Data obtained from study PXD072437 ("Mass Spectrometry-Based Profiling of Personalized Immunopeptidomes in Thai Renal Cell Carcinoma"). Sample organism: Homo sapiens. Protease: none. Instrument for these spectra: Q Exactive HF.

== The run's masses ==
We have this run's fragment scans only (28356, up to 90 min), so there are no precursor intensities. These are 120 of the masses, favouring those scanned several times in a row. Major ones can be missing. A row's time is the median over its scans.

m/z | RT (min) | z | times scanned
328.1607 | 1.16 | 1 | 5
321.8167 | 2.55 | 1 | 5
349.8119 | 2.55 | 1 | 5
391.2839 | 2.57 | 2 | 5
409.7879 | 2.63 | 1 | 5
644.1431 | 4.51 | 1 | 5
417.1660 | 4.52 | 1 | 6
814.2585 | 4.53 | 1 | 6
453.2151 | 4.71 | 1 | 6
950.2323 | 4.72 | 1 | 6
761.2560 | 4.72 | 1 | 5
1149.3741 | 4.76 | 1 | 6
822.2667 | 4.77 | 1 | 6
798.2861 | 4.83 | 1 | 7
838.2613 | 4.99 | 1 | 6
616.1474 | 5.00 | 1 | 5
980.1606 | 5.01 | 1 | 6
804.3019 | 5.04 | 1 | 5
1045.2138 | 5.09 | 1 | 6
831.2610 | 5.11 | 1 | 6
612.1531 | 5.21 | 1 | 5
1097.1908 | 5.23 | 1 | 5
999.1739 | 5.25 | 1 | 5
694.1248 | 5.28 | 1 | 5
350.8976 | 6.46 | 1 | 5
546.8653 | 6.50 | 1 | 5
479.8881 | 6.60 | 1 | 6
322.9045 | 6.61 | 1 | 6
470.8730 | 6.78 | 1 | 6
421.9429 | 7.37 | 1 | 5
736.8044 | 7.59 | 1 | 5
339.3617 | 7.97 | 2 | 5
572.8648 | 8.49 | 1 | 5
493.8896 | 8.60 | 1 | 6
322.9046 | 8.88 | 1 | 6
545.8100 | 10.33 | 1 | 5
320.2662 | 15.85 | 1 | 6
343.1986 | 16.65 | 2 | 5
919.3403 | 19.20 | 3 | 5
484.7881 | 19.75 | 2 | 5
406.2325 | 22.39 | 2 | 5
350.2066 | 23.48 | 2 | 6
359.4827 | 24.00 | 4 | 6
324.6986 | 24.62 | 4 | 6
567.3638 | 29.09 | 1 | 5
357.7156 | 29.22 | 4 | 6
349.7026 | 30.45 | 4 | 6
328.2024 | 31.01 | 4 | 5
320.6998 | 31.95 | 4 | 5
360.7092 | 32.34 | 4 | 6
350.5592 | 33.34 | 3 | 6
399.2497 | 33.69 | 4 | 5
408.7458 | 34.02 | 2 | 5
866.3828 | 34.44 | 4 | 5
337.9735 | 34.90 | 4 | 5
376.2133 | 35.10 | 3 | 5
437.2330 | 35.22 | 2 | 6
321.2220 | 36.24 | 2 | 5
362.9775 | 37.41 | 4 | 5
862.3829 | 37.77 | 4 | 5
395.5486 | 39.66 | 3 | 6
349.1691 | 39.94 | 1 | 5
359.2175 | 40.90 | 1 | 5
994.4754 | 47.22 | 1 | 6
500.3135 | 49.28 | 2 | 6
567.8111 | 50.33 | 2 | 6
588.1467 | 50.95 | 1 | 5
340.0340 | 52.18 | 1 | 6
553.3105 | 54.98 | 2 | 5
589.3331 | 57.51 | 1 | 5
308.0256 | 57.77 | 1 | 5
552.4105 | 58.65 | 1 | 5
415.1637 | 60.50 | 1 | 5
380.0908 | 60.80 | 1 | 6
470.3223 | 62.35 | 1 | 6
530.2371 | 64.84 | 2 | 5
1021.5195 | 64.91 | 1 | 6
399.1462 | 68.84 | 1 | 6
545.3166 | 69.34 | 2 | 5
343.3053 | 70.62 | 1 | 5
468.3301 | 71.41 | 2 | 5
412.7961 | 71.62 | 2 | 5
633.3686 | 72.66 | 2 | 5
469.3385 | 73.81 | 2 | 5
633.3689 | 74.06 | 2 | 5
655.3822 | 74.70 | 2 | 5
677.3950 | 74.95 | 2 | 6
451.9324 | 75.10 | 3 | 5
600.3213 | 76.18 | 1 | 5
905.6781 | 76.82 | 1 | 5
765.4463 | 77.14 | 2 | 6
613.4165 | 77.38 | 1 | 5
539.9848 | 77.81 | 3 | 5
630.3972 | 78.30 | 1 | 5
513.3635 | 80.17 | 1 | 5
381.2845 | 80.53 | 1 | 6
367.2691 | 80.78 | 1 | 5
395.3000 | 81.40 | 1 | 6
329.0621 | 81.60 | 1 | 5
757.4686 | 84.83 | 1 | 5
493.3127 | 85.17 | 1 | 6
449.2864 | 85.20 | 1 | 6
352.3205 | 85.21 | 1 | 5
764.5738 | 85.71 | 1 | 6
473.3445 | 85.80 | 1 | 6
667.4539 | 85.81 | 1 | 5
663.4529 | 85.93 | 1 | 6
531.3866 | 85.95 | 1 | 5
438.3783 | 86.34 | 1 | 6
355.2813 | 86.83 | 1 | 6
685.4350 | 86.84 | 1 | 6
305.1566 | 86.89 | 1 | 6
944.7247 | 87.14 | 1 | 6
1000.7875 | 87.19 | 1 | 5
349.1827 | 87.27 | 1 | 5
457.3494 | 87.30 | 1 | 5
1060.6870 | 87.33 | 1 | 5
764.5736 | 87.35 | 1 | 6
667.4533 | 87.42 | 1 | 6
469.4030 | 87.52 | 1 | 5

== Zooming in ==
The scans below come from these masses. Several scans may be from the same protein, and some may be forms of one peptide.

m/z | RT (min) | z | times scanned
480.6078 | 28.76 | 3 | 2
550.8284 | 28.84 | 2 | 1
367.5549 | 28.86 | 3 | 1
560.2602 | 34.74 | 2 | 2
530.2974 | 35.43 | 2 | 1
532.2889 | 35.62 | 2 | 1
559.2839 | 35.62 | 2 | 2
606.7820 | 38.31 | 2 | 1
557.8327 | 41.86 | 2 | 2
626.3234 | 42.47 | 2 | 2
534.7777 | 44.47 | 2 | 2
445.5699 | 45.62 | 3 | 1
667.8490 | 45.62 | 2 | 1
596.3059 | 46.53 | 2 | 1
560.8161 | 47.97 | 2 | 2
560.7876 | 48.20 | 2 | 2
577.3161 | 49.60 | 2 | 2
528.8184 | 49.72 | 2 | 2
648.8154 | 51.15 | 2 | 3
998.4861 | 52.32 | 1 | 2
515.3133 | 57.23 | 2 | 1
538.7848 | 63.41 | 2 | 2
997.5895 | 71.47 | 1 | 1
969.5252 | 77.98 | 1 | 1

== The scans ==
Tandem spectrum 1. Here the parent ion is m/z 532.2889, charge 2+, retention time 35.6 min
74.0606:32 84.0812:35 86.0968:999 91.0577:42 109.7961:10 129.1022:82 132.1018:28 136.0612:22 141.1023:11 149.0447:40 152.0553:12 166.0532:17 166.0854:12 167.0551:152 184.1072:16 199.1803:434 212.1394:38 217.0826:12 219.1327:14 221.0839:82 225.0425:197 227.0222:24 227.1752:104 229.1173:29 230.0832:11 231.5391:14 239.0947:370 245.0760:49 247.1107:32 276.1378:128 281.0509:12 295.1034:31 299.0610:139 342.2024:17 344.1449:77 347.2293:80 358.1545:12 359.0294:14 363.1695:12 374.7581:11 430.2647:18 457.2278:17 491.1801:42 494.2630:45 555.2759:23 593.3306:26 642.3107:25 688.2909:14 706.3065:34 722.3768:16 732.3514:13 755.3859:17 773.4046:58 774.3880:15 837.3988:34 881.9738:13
Labelled peaks: 86.0968: immonium L/I, 199.1803: a2, 276.1378: int(M[+15.9949]K), 227.1752: b2, 347.2293: y3, 344.1449: int(DEV), 773.4046: y7-64, 245.0760: int(DE), 494.2630: y4, 491.1801: int(DEVM[+15.9949]), 84.0812: immonium K-17, 837.3988: y7, 247.1107: int(VM[+15.9949]), 229.1173: int(LD), 132.1018: y1, 593.3306: y5, 430.2647: y4-64, 457.2278: int(LDEV), 342.2024: b3, 722.3768: y6, 219.1327: y2, 363.1695: int(M[+15.9949]KS), 217.0826: int(DE-28)
Call: LLDEVM[+15.9949]KSL
Posterior probability: 99%
From: Girdin (CCDC88A, Q3V6T2)

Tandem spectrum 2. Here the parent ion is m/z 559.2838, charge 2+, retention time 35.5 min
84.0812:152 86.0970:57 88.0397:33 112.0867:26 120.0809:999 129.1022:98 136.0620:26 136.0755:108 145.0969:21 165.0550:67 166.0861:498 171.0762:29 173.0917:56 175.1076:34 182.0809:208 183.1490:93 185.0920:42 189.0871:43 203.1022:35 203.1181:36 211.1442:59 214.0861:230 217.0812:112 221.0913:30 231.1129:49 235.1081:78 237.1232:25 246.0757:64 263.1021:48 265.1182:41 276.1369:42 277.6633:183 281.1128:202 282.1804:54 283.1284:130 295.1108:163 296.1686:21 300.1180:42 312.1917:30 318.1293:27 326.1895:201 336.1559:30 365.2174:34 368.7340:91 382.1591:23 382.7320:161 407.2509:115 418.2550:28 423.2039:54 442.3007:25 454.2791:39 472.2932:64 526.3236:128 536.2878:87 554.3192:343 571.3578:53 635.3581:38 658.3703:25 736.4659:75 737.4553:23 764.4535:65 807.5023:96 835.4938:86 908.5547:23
Labelled peaks: 120.0809: immonium F, 166.0861: y1, 281.1128: y2, 295.1108: b2, 84.0812: immonium K-17, 536.2878: b4, 472.2932: b4-64, 86.0970: immonium L/I, 423.2039: b3, 571.3578: b5-64, 231.1129: b2-64, 263.1021: y2-18, 300.1180: int(TTD-18), 635.3581: b5, 88.0397: immonium D, 318.1293: int(TTD), 442.3007: int(KIVT), 382.1591: y3
Call: FM[+15.9949]KIVTTDF
Posterior probability: 99%
From: Lysosomal Pro-X carboxypeptidase (PRCP, P42785)

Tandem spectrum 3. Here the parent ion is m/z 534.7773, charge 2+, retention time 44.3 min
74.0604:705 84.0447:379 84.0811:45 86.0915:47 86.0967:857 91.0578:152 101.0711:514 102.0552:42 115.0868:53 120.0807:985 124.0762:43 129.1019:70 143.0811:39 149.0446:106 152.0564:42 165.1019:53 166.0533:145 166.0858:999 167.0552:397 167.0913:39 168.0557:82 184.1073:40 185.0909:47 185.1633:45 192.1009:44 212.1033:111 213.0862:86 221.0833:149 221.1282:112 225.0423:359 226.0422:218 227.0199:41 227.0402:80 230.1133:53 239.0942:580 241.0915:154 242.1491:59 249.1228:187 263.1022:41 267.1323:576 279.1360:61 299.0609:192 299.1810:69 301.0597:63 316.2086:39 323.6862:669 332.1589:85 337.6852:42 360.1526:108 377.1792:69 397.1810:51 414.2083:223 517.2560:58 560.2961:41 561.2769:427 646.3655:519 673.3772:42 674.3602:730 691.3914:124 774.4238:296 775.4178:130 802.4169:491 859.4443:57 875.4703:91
Labelled peaks: 166.0858: y1, 120.0807: immonium F, 86.0967: immonium L/I, 674.3602: b6, 74.0604: immonium T, 267.1323: y2, 646.3655: a6, 101.0711: immonium Q, 802.4169: b7, 561.2769: b5, 84.0447: immonium Q-17, 774.4238: a7, 414.2083: b4, 249.1228: y2-18, 212.1033: int(QT-18), 299.1810: b3, 377.1792: y3-18, 242.1491: int(LQ), 115.0868: a2, 230.1133: int(QT), 397.1810: b4-17, 337.6852: b6^2, 263.1022: int(DF), 143.0811: b2, 167.0913: y1 isotope
Call: AARDFLQTF
Posterior probability: 99%
From: Mitochondrial ribosome-associated GTPase 1 (MTG1, Q9BT17)

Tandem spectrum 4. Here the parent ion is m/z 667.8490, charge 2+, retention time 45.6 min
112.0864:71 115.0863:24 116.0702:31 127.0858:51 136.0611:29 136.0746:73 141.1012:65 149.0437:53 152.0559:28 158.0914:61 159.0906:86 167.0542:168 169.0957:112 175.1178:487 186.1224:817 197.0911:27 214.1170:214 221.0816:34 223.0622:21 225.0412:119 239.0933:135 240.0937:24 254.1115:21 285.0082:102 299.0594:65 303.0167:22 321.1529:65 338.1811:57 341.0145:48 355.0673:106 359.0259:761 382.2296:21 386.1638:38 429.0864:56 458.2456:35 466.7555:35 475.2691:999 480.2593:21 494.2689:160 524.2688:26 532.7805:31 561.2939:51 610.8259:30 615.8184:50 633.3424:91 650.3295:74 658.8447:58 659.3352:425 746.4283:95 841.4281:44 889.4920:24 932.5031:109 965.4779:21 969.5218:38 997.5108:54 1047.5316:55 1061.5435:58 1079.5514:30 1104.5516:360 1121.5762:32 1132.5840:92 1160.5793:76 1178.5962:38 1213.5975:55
Labelled peaks: 475.2691: y7^2, 186.1224: a2, 175.1178: y1, 659.3352: precursor-17^2, 1104.5516: y9-17, 214.1170: b2, 494.2689: y4, 932.5031: y7-17, 746.4283: y6-17, 1132.5840: a10, 633.3424: y5-17, 159.0906: immonium W, 1160.5793: b10, 136.0746: immonium Y, 112.0864: immonium R-17, 321.1529: y2-17, 158.0914: y1-17, 658.8447: precursor-18^2, 338.1811: y2, 1047.5316: y8-17, 997.5108: b9, 561.2939: y9^2, 841.4281: b7, 969.5218: a9, 386.1638: b4, 466.7555: y7-17^2, 1121.5762: y9, 532.7805: y8^2, 610.8259: y10^2, 197.0911: b2-17, 524.2688: y8-17^2, 254.1115: b3-17, 382.2296: y6^2
Call: NVGDWLRGVYR
Posterior probability: 99%
From: Mitochondrial import receptor subunit TOM6 homolog (TOMM6, Q96B49)

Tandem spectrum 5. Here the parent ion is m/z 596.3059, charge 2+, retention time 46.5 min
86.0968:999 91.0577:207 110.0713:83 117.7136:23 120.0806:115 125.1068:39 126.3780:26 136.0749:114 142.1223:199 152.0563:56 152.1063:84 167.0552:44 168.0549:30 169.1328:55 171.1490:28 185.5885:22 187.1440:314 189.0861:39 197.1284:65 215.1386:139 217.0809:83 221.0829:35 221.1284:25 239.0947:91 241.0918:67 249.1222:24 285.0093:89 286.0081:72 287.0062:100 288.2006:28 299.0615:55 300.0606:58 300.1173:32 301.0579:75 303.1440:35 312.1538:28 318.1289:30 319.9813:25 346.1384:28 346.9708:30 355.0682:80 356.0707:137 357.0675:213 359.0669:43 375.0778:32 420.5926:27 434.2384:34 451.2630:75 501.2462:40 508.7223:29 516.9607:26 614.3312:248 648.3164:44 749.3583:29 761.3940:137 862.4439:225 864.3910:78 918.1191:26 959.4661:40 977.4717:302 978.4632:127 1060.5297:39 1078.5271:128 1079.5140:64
Labelled peaks: 86.0968: immonium L/I, 187.1440: a2, 977.4717: y7, 614.3312: y4, 862.4439: y6, 215.1386: b2, 761.3940: y5, 1078.5271: y8, 120.0806: immonium F, 136.0749: immonium Y, 217.0809: int(TD), 451.2630: y3, 197.1284: b2-18, 959.4661: y7-18, 189.0861: int(TD-28), 1060.5297: b8, 434.2384: y3-17, 300.1173: int(TDT-18), 318.1289: int(TDT), 312.1538: b3-18, 288.2006: y2, 221.1284: int(TF-28), 249.1222: int(TF)
Call: LTDTFYYRL
Posterior probability: 99%
From: Protein THEMIS2 (THEMIS2, Q5TEJ8)

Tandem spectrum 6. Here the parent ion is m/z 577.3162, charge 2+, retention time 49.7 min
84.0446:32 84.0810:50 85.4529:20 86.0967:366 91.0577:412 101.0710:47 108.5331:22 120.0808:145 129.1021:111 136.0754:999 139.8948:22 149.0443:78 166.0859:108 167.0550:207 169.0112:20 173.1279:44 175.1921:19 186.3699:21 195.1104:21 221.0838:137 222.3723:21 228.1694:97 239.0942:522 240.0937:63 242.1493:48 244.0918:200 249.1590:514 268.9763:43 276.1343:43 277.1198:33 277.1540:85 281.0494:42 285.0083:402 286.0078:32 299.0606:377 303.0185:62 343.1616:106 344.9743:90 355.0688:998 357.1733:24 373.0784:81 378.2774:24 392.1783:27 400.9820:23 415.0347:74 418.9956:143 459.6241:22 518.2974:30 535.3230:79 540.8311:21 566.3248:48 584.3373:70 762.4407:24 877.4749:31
Labelled peaks: 136.0754: immonium Y, 249.1590: a2, 86.0967: immonium L/I, 120.0808: immonium F, 166.0859: y1, 343.1616: int(DQV), 277.1540: b2, 535.3230: y4, 84.0810: immonium K-17, 101.0710: immonium Q, 276.1343: y2-18, 277.1198: y2-17, 84.0446: immonium Q-17, 877.4749: y7, 518.2974: y4-17, 392.1783: b3, 357.1733: int(LDQ)
Call: YLDQVKLQF
Posterior probability: 85%
From: Paired amphipathic helix protein Sin3a (SIN3A, Q96ST3)

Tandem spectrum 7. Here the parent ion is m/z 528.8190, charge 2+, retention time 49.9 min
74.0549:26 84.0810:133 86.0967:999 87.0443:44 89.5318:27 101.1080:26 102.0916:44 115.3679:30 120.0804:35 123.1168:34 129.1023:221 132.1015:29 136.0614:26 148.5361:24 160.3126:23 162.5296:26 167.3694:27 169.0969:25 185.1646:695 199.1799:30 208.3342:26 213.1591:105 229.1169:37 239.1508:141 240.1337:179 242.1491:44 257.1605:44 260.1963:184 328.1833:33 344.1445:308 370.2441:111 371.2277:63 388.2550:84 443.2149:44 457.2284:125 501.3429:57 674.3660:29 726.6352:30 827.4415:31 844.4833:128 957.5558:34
Labelled peaks: 86.0967: immonium L/I, 185.1646: a2, 344.1445: int(IDD), 260.1963: y2, 84.0810: immonium K-17, 844.4833: y7, 457.2284: int(IDDL), 370.2441: y3-18, 213.1591: b2, 388.2550: y3, 371.2277: y3-17, 501.3429: y4, 242.1491: int(IQ), 257.1605: int(QK), 443.2149: b4, 229.1169: int(ID), 957.5558: y8, 328.1833: b3, 827.4415: y7-17, 132.1015: y1, 101.1080: immonium K
Call: VIDDLIQKL
Posterior probability: 99%
From: Cytoplasmic dynein 2 heavy chain 1 (DYNC2H1, Q8NCM8)

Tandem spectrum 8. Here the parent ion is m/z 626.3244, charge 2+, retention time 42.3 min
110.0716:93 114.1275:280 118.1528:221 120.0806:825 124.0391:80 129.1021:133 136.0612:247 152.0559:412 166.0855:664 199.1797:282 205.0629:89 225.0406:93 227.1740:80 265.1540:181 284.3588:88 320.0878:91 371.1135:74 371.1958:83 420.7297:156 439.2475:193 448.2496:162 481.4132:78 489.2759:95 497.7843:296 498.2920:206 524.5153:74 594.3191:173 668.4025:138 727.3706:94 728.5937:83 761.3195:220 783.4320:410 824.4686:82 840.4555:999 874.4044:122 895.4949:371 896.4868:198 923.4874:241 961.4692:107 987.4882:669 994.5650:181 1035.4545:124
Labelled peaks: 840.4555: b8, 120.0806: immonium F, 987.4882: b9, 166.0855: y1, 783.4320: b7, 199.1797: a2, 923.4874: b9-64, 265.1540: y2, 594.3191: precursor-64^2, 420.7297: b8^2, 668.4025: b6, 961.4692: y9-64, 320.0878: int(DGM[+15.9949]), 205.0629: int(GM[+15.9949]), 227.1740: b2
Call: ILDRVADGM[+15.9949]VF
Posterior probability: 99%
From: Poly [ADP-ribose] polymerase 1 (PARP1, P09874)

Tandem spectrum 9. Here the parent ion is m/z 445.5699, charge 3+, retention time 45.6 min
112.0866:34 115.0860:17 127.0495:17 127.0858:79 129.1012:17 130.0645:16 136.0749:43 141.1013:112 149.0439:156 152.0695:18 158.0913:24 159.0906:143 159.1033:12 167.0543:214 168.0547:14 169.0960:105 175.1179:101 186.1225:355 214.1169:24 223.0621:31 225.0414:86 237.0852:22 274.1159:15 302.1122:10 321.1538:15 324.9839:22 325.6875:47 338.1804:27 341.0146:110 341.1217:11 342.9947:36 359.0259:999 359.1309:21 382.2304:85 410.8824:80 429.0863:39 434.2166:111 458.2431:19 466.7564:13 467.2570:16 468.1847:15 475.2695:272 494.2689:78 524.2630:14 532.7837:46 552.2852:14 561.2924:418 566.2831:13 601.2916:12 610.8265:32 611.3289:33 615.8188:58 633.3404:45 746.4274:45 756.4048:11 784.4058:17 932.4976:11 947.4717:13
Same neutral mass as scan 4, in a different charge state and at about the same time. Shared peaks include scan 4's y1, y2, y4, y6^2, y7^2, y8^2, y9^2 and y10^2.
Labelled peaks: 561.2924: y9^2, 186.1225: a2, 475.2695: y7^2, 159.0906: immonium W, 175.1179: y1, 382.2304: y6^2, 494.2689: y4, 325.6875: y5^2, 532.7837: y8^2, 746.4274: y6-17, 633.3404: y5-17, 136.0749: immonium Y, 112.0866: immonium R-17, 611.3289: y10^2 isotope, 610.8265: y10^2, 338.1804: y2, 158.0913: y1-17, 214.1169: b2, 359.1309: int(GDW), 321.1538: y2-17, 274.1159: int(DW-28), 552.2852: y9-18^2, 466.7564: y7-17^2, 932.4976: y7-17, 302.1122: int(DW)
Call: NVGDWLRGVYR
Posterior probability: 99%
From: Mitochondrial import receptor subunit TOM6 homolog (TOMM6, Q96B49)

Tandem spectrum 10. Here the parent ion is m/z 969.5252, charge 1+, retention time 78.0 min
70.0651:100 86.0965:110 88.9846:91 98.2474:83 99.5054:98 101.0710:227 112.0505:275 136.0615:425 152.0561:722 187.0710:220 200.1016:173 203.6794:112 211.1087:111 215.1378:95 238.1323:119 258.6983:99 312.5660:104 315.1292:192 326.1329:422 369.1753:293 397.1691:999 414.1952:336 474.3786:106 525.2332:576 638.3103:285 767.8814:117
Labelled peaks: 397.1691: b4, 525.2332: b5, 326.1329: b3, 414.1952: int(VDAQ), 369.1753: a4, 638.3103: b6, 101.0710: immonium Q, 315.1292: int(DAQ), 211.1087: b2, 86.0965: immonium L/I
Call: [-17.0265]-QVDAQLLTV
Posterior probability: 98%
From: E3 ubiquitin-protein ligase BRE1B (RNF40, O75150)

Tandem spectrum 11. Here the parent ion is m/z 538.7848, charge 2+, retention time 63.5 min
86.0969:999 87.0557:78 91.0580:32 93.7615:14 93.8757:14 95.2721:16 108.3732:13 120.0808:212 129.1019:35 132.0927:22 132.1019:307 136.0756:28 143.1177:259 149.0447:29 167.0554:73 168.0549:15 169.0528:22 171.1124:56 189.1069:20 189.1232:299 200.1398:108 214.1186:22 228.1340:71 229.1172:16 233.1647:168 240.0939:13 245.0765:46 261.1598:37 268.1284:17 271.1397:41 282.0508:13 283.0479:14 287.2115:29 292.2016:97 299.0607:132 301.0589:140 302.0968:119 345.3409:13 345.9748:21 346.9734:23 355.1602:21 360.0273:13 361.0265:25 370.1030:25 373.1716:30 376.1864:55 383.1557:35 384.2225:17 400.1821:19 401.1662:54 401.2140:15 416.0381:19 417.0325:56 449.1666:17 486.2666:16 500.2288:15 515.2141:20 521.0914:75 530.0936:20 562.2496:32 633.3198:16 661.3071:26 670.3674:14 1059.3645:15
Labelled peaks: 86.0969: immonium L/I, 132.1019: y1, 189.1232: y2, 120.0808: immonium F, 233.1647: a2, 302.0968: int(DEG), 200.1398: int(NI-28), 87.0557: immonium N, 228.1340: int(NI), 171.1124: y2-18, 376.1864: b3, 401.1662: int(DEGV), 245.0765: int(DE), 271.1397: int(GVN), 261.1598: b2, 562.2496: b5, 214.1186: int(VN), 400.1821: int(EGVN), 384.2225: int(GVNI), 229.1172: int(ID)
Call: FIDEGVNIGL
Posterior probability: 99%
From: Serine hydroxymethyltransferase, mitochondrial (SHMT2, P34897)

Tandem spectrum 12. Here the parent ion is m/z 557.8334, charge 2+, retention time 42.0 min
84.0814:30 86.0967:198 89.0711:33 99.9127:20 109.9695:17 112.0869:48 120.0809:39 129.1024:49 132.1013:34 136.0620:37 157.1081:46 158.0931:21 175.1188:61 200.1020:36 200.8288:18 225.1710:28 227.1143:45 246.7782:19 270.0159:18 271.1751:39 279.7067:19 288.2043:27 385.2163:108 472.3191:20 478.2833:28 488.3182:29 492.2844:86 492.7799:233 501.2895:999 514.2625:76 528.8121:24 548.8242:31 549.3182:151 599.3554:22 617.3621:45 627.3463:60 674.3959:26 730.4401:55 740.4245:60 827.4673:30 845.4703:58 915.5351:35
Labelled peaks: -
Call: no peptide assigned

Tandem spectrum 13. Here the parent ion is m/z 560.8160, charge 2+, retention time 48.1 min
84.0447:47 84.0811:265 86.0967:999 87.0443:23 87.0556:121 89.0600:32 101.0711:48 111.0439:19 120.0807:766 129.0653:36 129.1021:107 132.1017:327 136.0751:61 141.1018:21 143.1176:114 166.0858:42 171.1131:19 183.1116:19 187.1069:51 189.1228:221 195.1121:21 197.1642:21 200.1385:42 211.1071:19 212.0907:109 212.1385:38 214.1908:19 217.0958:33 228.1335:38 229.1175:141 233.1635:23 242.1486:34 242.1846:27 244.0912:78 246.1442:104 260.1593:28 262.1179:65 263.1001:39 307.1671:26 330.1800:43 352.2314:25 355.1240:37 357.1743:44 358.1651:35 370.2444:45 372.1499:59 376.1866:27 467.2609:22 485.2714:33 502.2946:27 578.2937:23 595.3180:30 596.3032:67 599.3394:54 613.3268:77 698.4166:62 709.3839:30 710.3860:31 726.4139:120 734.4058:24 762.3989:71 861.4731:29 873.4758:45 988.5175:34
Labelled peaks: 86.0967: immonium L/I, 132.1017: y1, 84.0811: immonium K-17, 189.1228: y2, 762.3989: b6, 136.0751: immonium Y, 599.3394: b5, 84.0447: immonium E-18, 228.1335: int(VAG), 242.1486: y3-18, 861.4731: b7, 260.1593: y3, 242.1846: b2, 734.4058: a6, 214.1908: a2, 171.1131: y2-18
Call: KLDEIYVAGL
Posterior probability: 99%
From: Heterogeneous nuclear ribonucleoprotein Q (SYNCRIP, O60506)

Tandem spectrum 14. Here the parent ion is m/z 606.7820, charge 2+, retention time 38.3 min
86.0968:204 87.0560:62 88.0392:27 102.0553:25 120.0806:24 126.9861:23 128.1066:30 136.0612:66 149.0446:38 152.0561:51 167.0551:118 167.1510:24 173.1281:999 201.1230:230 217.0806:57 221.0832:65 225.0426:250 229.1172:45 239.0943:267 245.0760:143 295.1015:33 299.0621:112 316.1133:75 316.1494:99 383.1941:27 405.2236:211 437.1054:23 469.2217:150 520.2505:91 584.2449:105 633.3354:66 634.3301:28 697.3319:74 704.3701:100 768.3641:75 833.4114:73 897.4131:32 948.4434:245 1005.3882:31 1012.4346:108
Labelled peaks: 173.1281: a2, 948.4434: y8-64, 201.1230: b2, 405.2236: y3-64, 86.0968: immonium L/I, 469.2217: y3, 245.0760: int(DE), 1012.4346: y8, 584.2449: y4, 704.3701: y6-64, 316.1494: b3, 520.2505: y4-64, 768.3641: y6, 316.1133: int(DEA), 697.3319: y5, 833.4114: y7-64, 633.3354: y5-64, 217.0806: int(DE-28), 229.1172: int(LD), 897.4131: y7, 88.0392: immonium D, 102.0553: immonium E, 120.0806: immonium F
Call: SLDEAIDM[+15.9949]RF
Posterior probability: 99%
From: E3 ubiquitin-protein ligase MSL2 (MSL2, Q9HCI7)

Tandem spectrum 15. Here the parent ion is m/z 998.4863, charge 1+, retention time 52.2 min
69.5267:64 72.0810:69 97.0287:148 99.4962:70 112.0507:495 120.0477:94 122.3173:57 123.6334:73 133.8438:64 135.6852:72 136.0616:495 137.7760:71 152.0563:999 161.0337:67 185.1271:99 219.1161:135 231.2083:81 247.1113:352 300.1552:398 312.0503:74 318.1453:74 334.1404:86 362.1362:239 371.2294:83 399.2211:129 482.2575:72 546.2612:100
Labelled peaks: 300.1552: b3, 399.2211: b4, 546.2612: b5, 185.1271: b2, 371.2294: a4, 482.2575: b5-64, 72.0810: immonium V
Call: ALDVM[+15.9949]VSTF
Posterior probability: 98%
From: Protein S100-A4 (S100A4, P26447)

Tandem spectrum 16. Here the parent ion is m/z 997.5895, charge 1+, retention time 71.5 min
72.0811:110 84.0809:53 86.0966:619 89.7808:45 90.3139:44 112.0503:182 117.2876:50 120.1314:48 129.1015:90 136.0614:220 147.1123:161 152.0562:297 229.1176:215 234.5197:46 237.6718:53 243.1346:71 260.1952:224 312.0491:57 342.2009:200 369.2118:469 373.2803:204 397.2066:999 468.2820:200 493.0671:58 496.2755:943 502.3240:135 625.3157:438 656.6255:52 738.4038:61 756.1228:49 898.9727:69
Labelled peaks: 397.2066: b4, 496.2755: b5, 86.0966: immonium L/I, 369.2118: a4, 625.3157: b6, 260.1952: y2, 229.1176: int(VE), 373.2803: y3, 342.2009: int(LVE), 468.2820: a5, 147.1123: y1, 502.3240: y4, 72.0811: immonium V, 129.1015: y1-18, 243.1346: int(EL), 738.4038: b7, 84.0809: immonium K-17
Call: [-17.0265]-QTALVELLK
Posterior probability: 80%
Also possible: ALVPDELLK, 20%
From: Albumin (ALB, P02769, Bos taurus), a common contaminant, if the peptide is right

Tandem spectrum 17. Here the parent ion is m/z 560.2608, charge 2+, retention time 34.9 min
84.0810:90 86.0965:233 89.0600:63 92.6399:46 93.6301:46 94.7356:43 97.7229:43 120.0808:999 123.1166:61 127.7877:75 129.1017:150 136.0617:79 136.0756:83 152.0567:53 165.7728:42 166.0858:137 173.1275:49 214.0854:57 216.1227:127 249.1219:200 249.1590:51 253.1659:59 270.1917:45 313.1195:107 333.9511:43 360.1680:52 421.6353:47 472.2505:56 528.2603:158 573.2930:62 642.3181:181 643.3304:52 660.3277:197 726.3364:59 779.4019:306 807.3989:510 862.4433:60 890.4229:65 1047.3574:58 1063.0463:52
Labelled peaks: 120.0808: immonium F, 807.3989: b7, 779.4019: a7, 86.0965: immonium L/I, 249.1219: y2-64, 660.3277: b6, 642.3181: b6-18, 528.2603: precursor-64^2, 166.0858: y1, 313.1195: y2, 573.2930: b5, 253.1659: b2-17, 472.2505: b4, 270.1917: b2
Call: IRSDTSFM[+15.9949]F
Posterior probability: 99%
From: Annexin A4 (ANXA4, P09525)

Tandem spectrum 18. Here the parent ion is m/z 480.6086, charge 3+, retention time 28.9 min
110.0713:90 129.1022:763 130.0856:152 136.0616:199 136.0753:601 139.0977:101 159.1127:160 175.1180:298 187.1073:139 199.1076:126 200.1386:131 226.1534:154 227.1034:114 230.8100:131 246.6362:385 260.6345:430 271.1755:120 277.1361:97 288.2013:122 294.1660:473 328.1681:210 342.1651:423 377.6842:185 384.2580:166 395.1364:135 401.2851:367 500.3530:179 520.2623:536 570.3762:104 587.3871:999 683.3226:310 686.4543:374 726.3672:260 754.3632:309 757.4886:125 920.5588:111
Labelled peaks: 587.3871: y5, 136.0753: immonium Y, 520.2623: b4, 294.1660: b2, 260.6345: b4^2, 342.1651: b5^2, 686.4543: y6, 401.2851: y3, 683.3226: b5, 754.3632: b6, 175.1180: y1, 726.3672: a6, 377.6842: b6^2, 500.3530: y4, 384.2580: y3-17, 187.1073: b3-18^2, 199.1076: int(PE-28), 757.4886: y7, 288.2013: y2, 271.1755: y2-17, 227.1034: int(PE), 920.5588: y8, 277.1361: b2-17, 110.0713: immonium H
Call: RHPEYAVSVLLR
Posterior probability: 99%
From: Albumin (ALB, P02769, Bos taurus), a common contaminant

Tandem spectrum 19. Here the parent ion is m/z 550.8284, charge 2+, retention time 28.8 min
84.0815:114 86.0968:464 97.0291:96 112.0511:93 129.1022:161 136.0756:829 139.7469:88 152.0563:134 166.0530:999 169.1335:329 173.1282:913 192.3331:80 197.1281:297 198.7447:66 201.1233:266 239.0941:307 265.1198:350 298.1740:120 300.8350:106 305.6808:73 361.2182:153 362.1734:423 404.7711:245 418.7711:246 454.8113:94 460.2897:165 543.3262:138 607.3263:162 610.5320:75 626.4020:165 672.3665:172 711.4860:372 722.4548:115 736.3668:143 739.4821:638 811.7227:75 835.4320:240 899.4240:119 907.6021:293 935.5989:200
Labelled peaks: 166.0530: y1, 739.4821: b6, 86.0968: immonium L/I, 362.1734: y3, 711.4860: a6, 265.1198: y2, 907.6021: a8, 201.1233: y2-64, 418.7711: b7^2, 935.5989: b8, 626.4020: b5, 298.1740: y3-64, 722.4548: b6-17, 84.0815: immonium K-17
Call: KIRDLLPVM[+15.9949]
Posterior probability: 99%
From: Ubiquitin carboxyl-terminal hydrolase 7 (USP7, Q93009)

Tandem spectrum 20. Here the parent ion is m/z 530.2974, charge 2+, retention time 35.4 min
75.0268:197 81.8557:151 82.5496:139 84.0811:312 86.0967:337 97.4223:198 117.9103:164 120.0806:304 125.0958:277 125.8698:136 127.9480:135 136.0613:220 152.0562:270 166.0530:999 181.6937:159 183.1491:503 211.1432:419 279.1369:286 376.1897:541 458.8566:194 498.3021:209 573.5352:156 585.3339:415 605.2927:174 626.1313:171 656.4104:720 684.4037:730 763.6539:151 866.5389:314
Labelled peaks: 166.0530: y1, 684.4037: b6, 656.4104: a6, 376.1897: y3, 585.3339: b5, 86.0967: immonium L/I, 279.1369: y2, 498.3021: b4
Call: RLIDSVPLM[+15.9949]
Posterior probability: 99%
From: E3 ubiquitin-protein ligase UBR4 (UBR4, Q5T4S7)

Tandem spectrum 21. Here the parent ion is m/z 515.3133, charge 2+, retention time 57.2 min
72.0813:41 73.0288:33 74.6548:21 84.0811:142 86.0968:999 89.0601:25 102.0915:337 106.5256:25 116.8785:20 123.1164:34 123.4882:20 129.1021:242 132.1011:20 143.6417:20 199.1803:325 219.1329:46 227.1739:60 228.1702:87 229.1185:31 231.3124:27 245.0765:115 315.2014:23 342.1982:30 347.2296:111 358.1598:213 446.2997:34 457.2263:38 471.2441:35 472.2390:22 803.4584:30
Labelled peaks: 86.0968: immonium L/I, 199.1803: a2, 358.1598: int(LDE), 84.0811: immonium K-17, 245.0765: int(DE), 347.2296: y3, 228.1702: int(VK), 227.1739: b2, 219.1329: y2, 72.0813: immonium V, 457.2263: int(DELV), 471.2441: b4, 446.2997: y4, 229.1185: int(LD), 342.1982: b3, 803.4584: y7, 315.2014: int(VKS), 132.1011: y1
Call: ILDELVKSL
Posterior probability: 99%
From: E3 ubiquitin-protein ligase RAD18 (RAD18, Q9NS91)

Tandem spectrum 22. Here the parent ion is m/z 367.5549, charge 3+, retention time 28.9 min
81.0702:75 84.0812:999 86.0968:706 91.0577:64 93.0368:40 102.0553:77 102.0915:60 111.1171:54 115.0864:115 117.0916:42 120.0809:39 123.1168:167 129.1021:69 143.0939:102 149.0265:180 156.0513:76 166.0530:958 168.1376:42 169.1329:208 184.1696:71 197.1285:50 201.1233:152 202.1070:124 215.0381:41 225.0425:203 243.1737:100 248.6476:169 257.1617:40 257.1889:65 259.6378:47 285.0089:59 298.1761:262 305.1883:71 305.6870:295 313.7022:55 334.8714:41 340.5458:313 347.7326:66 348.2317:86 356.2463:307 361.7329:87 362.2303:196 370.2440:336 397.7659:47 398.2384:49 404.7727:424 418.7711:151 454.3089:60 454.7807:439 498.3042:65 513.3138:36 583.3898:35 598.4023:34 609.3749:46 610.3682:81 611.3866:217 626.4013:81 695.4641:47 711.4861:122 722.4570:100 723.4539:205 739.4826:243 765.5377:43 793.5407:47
Same neutral mass as scan 19, at another charge and at about the same time. Recurring here: scan 19's b5, b6, b7^2 and y1.
Labelled peaks: 84.0812: immonium K-17, 166.0530: y1, 86.0968: immonium L/I, 370.2440: b6^2, 298.1761: y3-64, 739.4826: b6, 248.6476: b4-17^2, 201.1233: y2-64, 418.7711: b7^2, 711.4861: a6, 722.4570: b6-17, 361.7329: b6-17^2, 626.4013: b5, 102.0553: y1-64, 305.1883: b5-17^2, 498.3042: int(IRDL), 313.7022: b5^2, 609.3749: b5-17, 257.1617: b4^2, 513.3138: b4, 598.4023: a5
Call: KIRDLLPVM[+15.9949]
Posterior probability: 99%
From: Ubiquitin carboxyl-terminal hydrolase 7 (USP7, Q93009)

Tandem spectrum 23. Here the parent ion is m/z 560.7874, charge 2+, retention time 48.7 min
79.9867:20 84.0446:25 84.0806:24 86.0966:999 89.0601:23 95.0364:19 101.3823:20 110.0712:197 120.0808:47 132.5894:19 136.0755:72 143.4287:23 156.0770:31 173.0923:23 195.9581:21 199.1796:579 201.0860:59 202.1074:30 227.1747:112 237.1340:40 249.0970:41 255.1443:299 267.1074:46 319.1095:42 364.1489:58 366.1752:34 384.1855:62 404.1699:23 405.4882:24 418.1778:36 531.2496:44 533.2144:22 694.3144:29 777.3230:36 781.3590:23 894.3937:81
Labelled peaks: 86.0966: immonium L/I, 199.1796: a2, 255.1443: y2, 110.0712: immonium H, 227.1747: b2, 894.3937: y7, 136.0755: immonium Y, 384.1855: y3, 201.0860: int(AE), 364.1489: int(AEY), 120.0808: immonium F, 267.1074: int(EH), 531.2496: y4, 249.0970: int(EH-18), 237.1340: y2-18, 366.1752: y3-18, 694.3144: y5, 84.0446: immonium E-18, 173.0923: int(AE-28)
Call: LIAEYFEHV
Posterior probability: 99%
From: Betaine--homocysteine S-methyltransferase 1 (BHMT, Q93088) (or a close relative)

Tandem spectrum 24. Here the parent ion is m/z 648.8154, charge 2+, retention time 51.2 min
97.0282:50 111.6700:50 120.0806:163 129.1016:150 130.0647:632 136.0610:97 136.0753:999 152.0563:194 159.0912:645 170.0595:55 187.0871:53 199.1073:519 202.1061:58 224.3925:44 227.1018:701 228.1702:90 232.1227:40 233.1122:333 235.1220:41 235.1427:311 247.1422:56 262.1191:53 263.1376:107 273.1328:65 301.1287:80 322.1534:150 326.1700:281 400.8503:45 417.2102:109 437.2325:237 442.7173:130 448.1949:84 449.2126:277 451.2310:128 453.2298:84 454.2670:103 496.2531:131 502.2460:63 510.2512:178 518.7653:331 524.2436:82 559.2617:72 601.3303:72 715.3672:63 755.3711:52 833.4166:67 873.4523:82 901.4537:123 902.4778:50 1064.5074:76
Labelled peaks: 136.0753: immonium Y, 227.1018: b2, 159.0912: immonium W, 199.1073: a2, 233.1122: y2, 235.1427: int(YV-28), 326.1700: b3, 437.2325: b4-17, 120.0806: immonium F, 442.7173: b7-17^2, 451.2310: b7^2, 901.4537: b7, 263.1376: int(YV), 454.2670: b4, 228.1702: int(VK), 448.1949: int(FNW), 524.2436: b8-17^2, 873.4523: a7, 301.1287: int(NW), 1064.5074: b8, 601.3303: b5, 273.1328: int(NW-28), 715.3672: b6, 262.1191: int(FN)
Call: PEVKFNWYVD
Posterior probability: 99%
From: Immunoglobulin gamma-1 heavy chain (P0DOX5) (or a close relative)

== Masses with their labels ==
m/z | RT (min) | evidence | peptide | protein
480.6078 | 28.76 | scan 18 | RHPEYAVSVLLR | ALB of Bos taurus, a contaminant
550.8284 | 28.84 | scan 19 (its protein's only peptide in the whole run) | KIRDLLPVM[+15.9949] | USP7 (rests on one peptide)
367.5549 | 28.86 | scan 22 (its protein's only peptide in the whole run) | KIRDLLPVM[+15.9949] | USP7 (rests on one peptide)
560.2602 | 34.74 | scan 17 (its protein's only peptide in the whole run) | IRSDTSFM[+15.9949]F | ANXA4 (rests on one peptide)
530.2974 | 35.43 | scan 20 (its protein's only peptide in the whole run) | RLIDSVPLM[+15.9949] | UBR4 (rests on one peptide)
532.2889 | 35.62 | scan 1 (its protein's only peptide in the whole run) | LLDEVM[+15.9949]KSL | CCDC88A (rests on one peptide)
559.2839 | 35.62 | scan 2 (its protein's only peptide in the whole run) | FM[+15.9949]KIVTTDF | PRCP (rests on one peptide)
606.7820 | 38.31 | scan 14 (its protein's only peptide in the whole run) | SLDEAIDM[+15.9949]RF | MSL2 (rests on one peptide)
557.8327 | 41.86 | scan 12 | unknown | -
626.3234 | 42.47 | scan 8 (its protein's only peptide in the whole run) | ILDRVADGM[+15.9949]VF | PARP1 (rests on one peptide)
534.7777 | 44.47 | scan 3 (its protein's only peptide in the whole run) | AARDFLQTF | MTG1 (rests on one peptide)
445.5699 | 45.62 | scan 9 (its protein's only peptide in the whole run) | NVGDWLRGVYR | TOMM6 (rests on one peptide)
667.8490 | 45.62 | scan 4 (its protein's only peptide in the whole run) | NVGDWLRGVYR | TOMM6 (rests on one peptide)
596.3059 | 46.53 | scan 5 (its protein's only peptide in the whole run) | LTDTFYYRL | THEMIS2 (rests on one peptide)
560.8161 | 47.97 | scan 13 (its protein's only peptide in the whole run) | KLDEIYVAGL | SYNCRIP (rests on one peptide)
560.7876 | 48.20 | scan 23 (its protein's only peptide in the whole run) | LIAEYFEHV | BHMT (or a close relative) (rests on one peptide)
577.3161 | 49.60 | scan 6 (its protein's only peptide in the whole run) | YLDQVKLQF | SIN3A (rests on one peptide)
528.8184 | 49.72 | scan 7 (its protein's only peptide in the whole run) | VIDDLIQKL | DYNC2H1 (rests on one peptide)
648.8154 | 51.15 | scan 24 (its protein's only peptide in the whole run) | PEVKFNWYVD | Immunoglobulin gamma-1 heavy chain (P0DOX5) (or a close relative) (rests on one peptide)
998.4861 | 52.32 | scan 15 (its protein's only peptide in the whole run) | ALDVM[+15.9949]VSTF | S100A4 (rests on one peptide)
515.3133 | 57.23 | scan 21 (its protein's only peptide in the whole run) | ILDELVKSL | RAD18 (rests on one peptide)
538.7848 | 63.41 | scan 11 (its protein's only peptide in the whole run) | FIDEGVNIGL | SHMT2 (rests on one peptide)
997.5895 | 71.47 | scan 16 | [-17.0265]-QTALVELLK (uncertain) | ALB of Bos taurus, a contaminant, if the peptide is right
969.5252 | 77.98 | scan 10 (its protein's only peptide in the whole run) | [-17.0265]-QVDAQLLTV | RNF40 (rests on one peptide)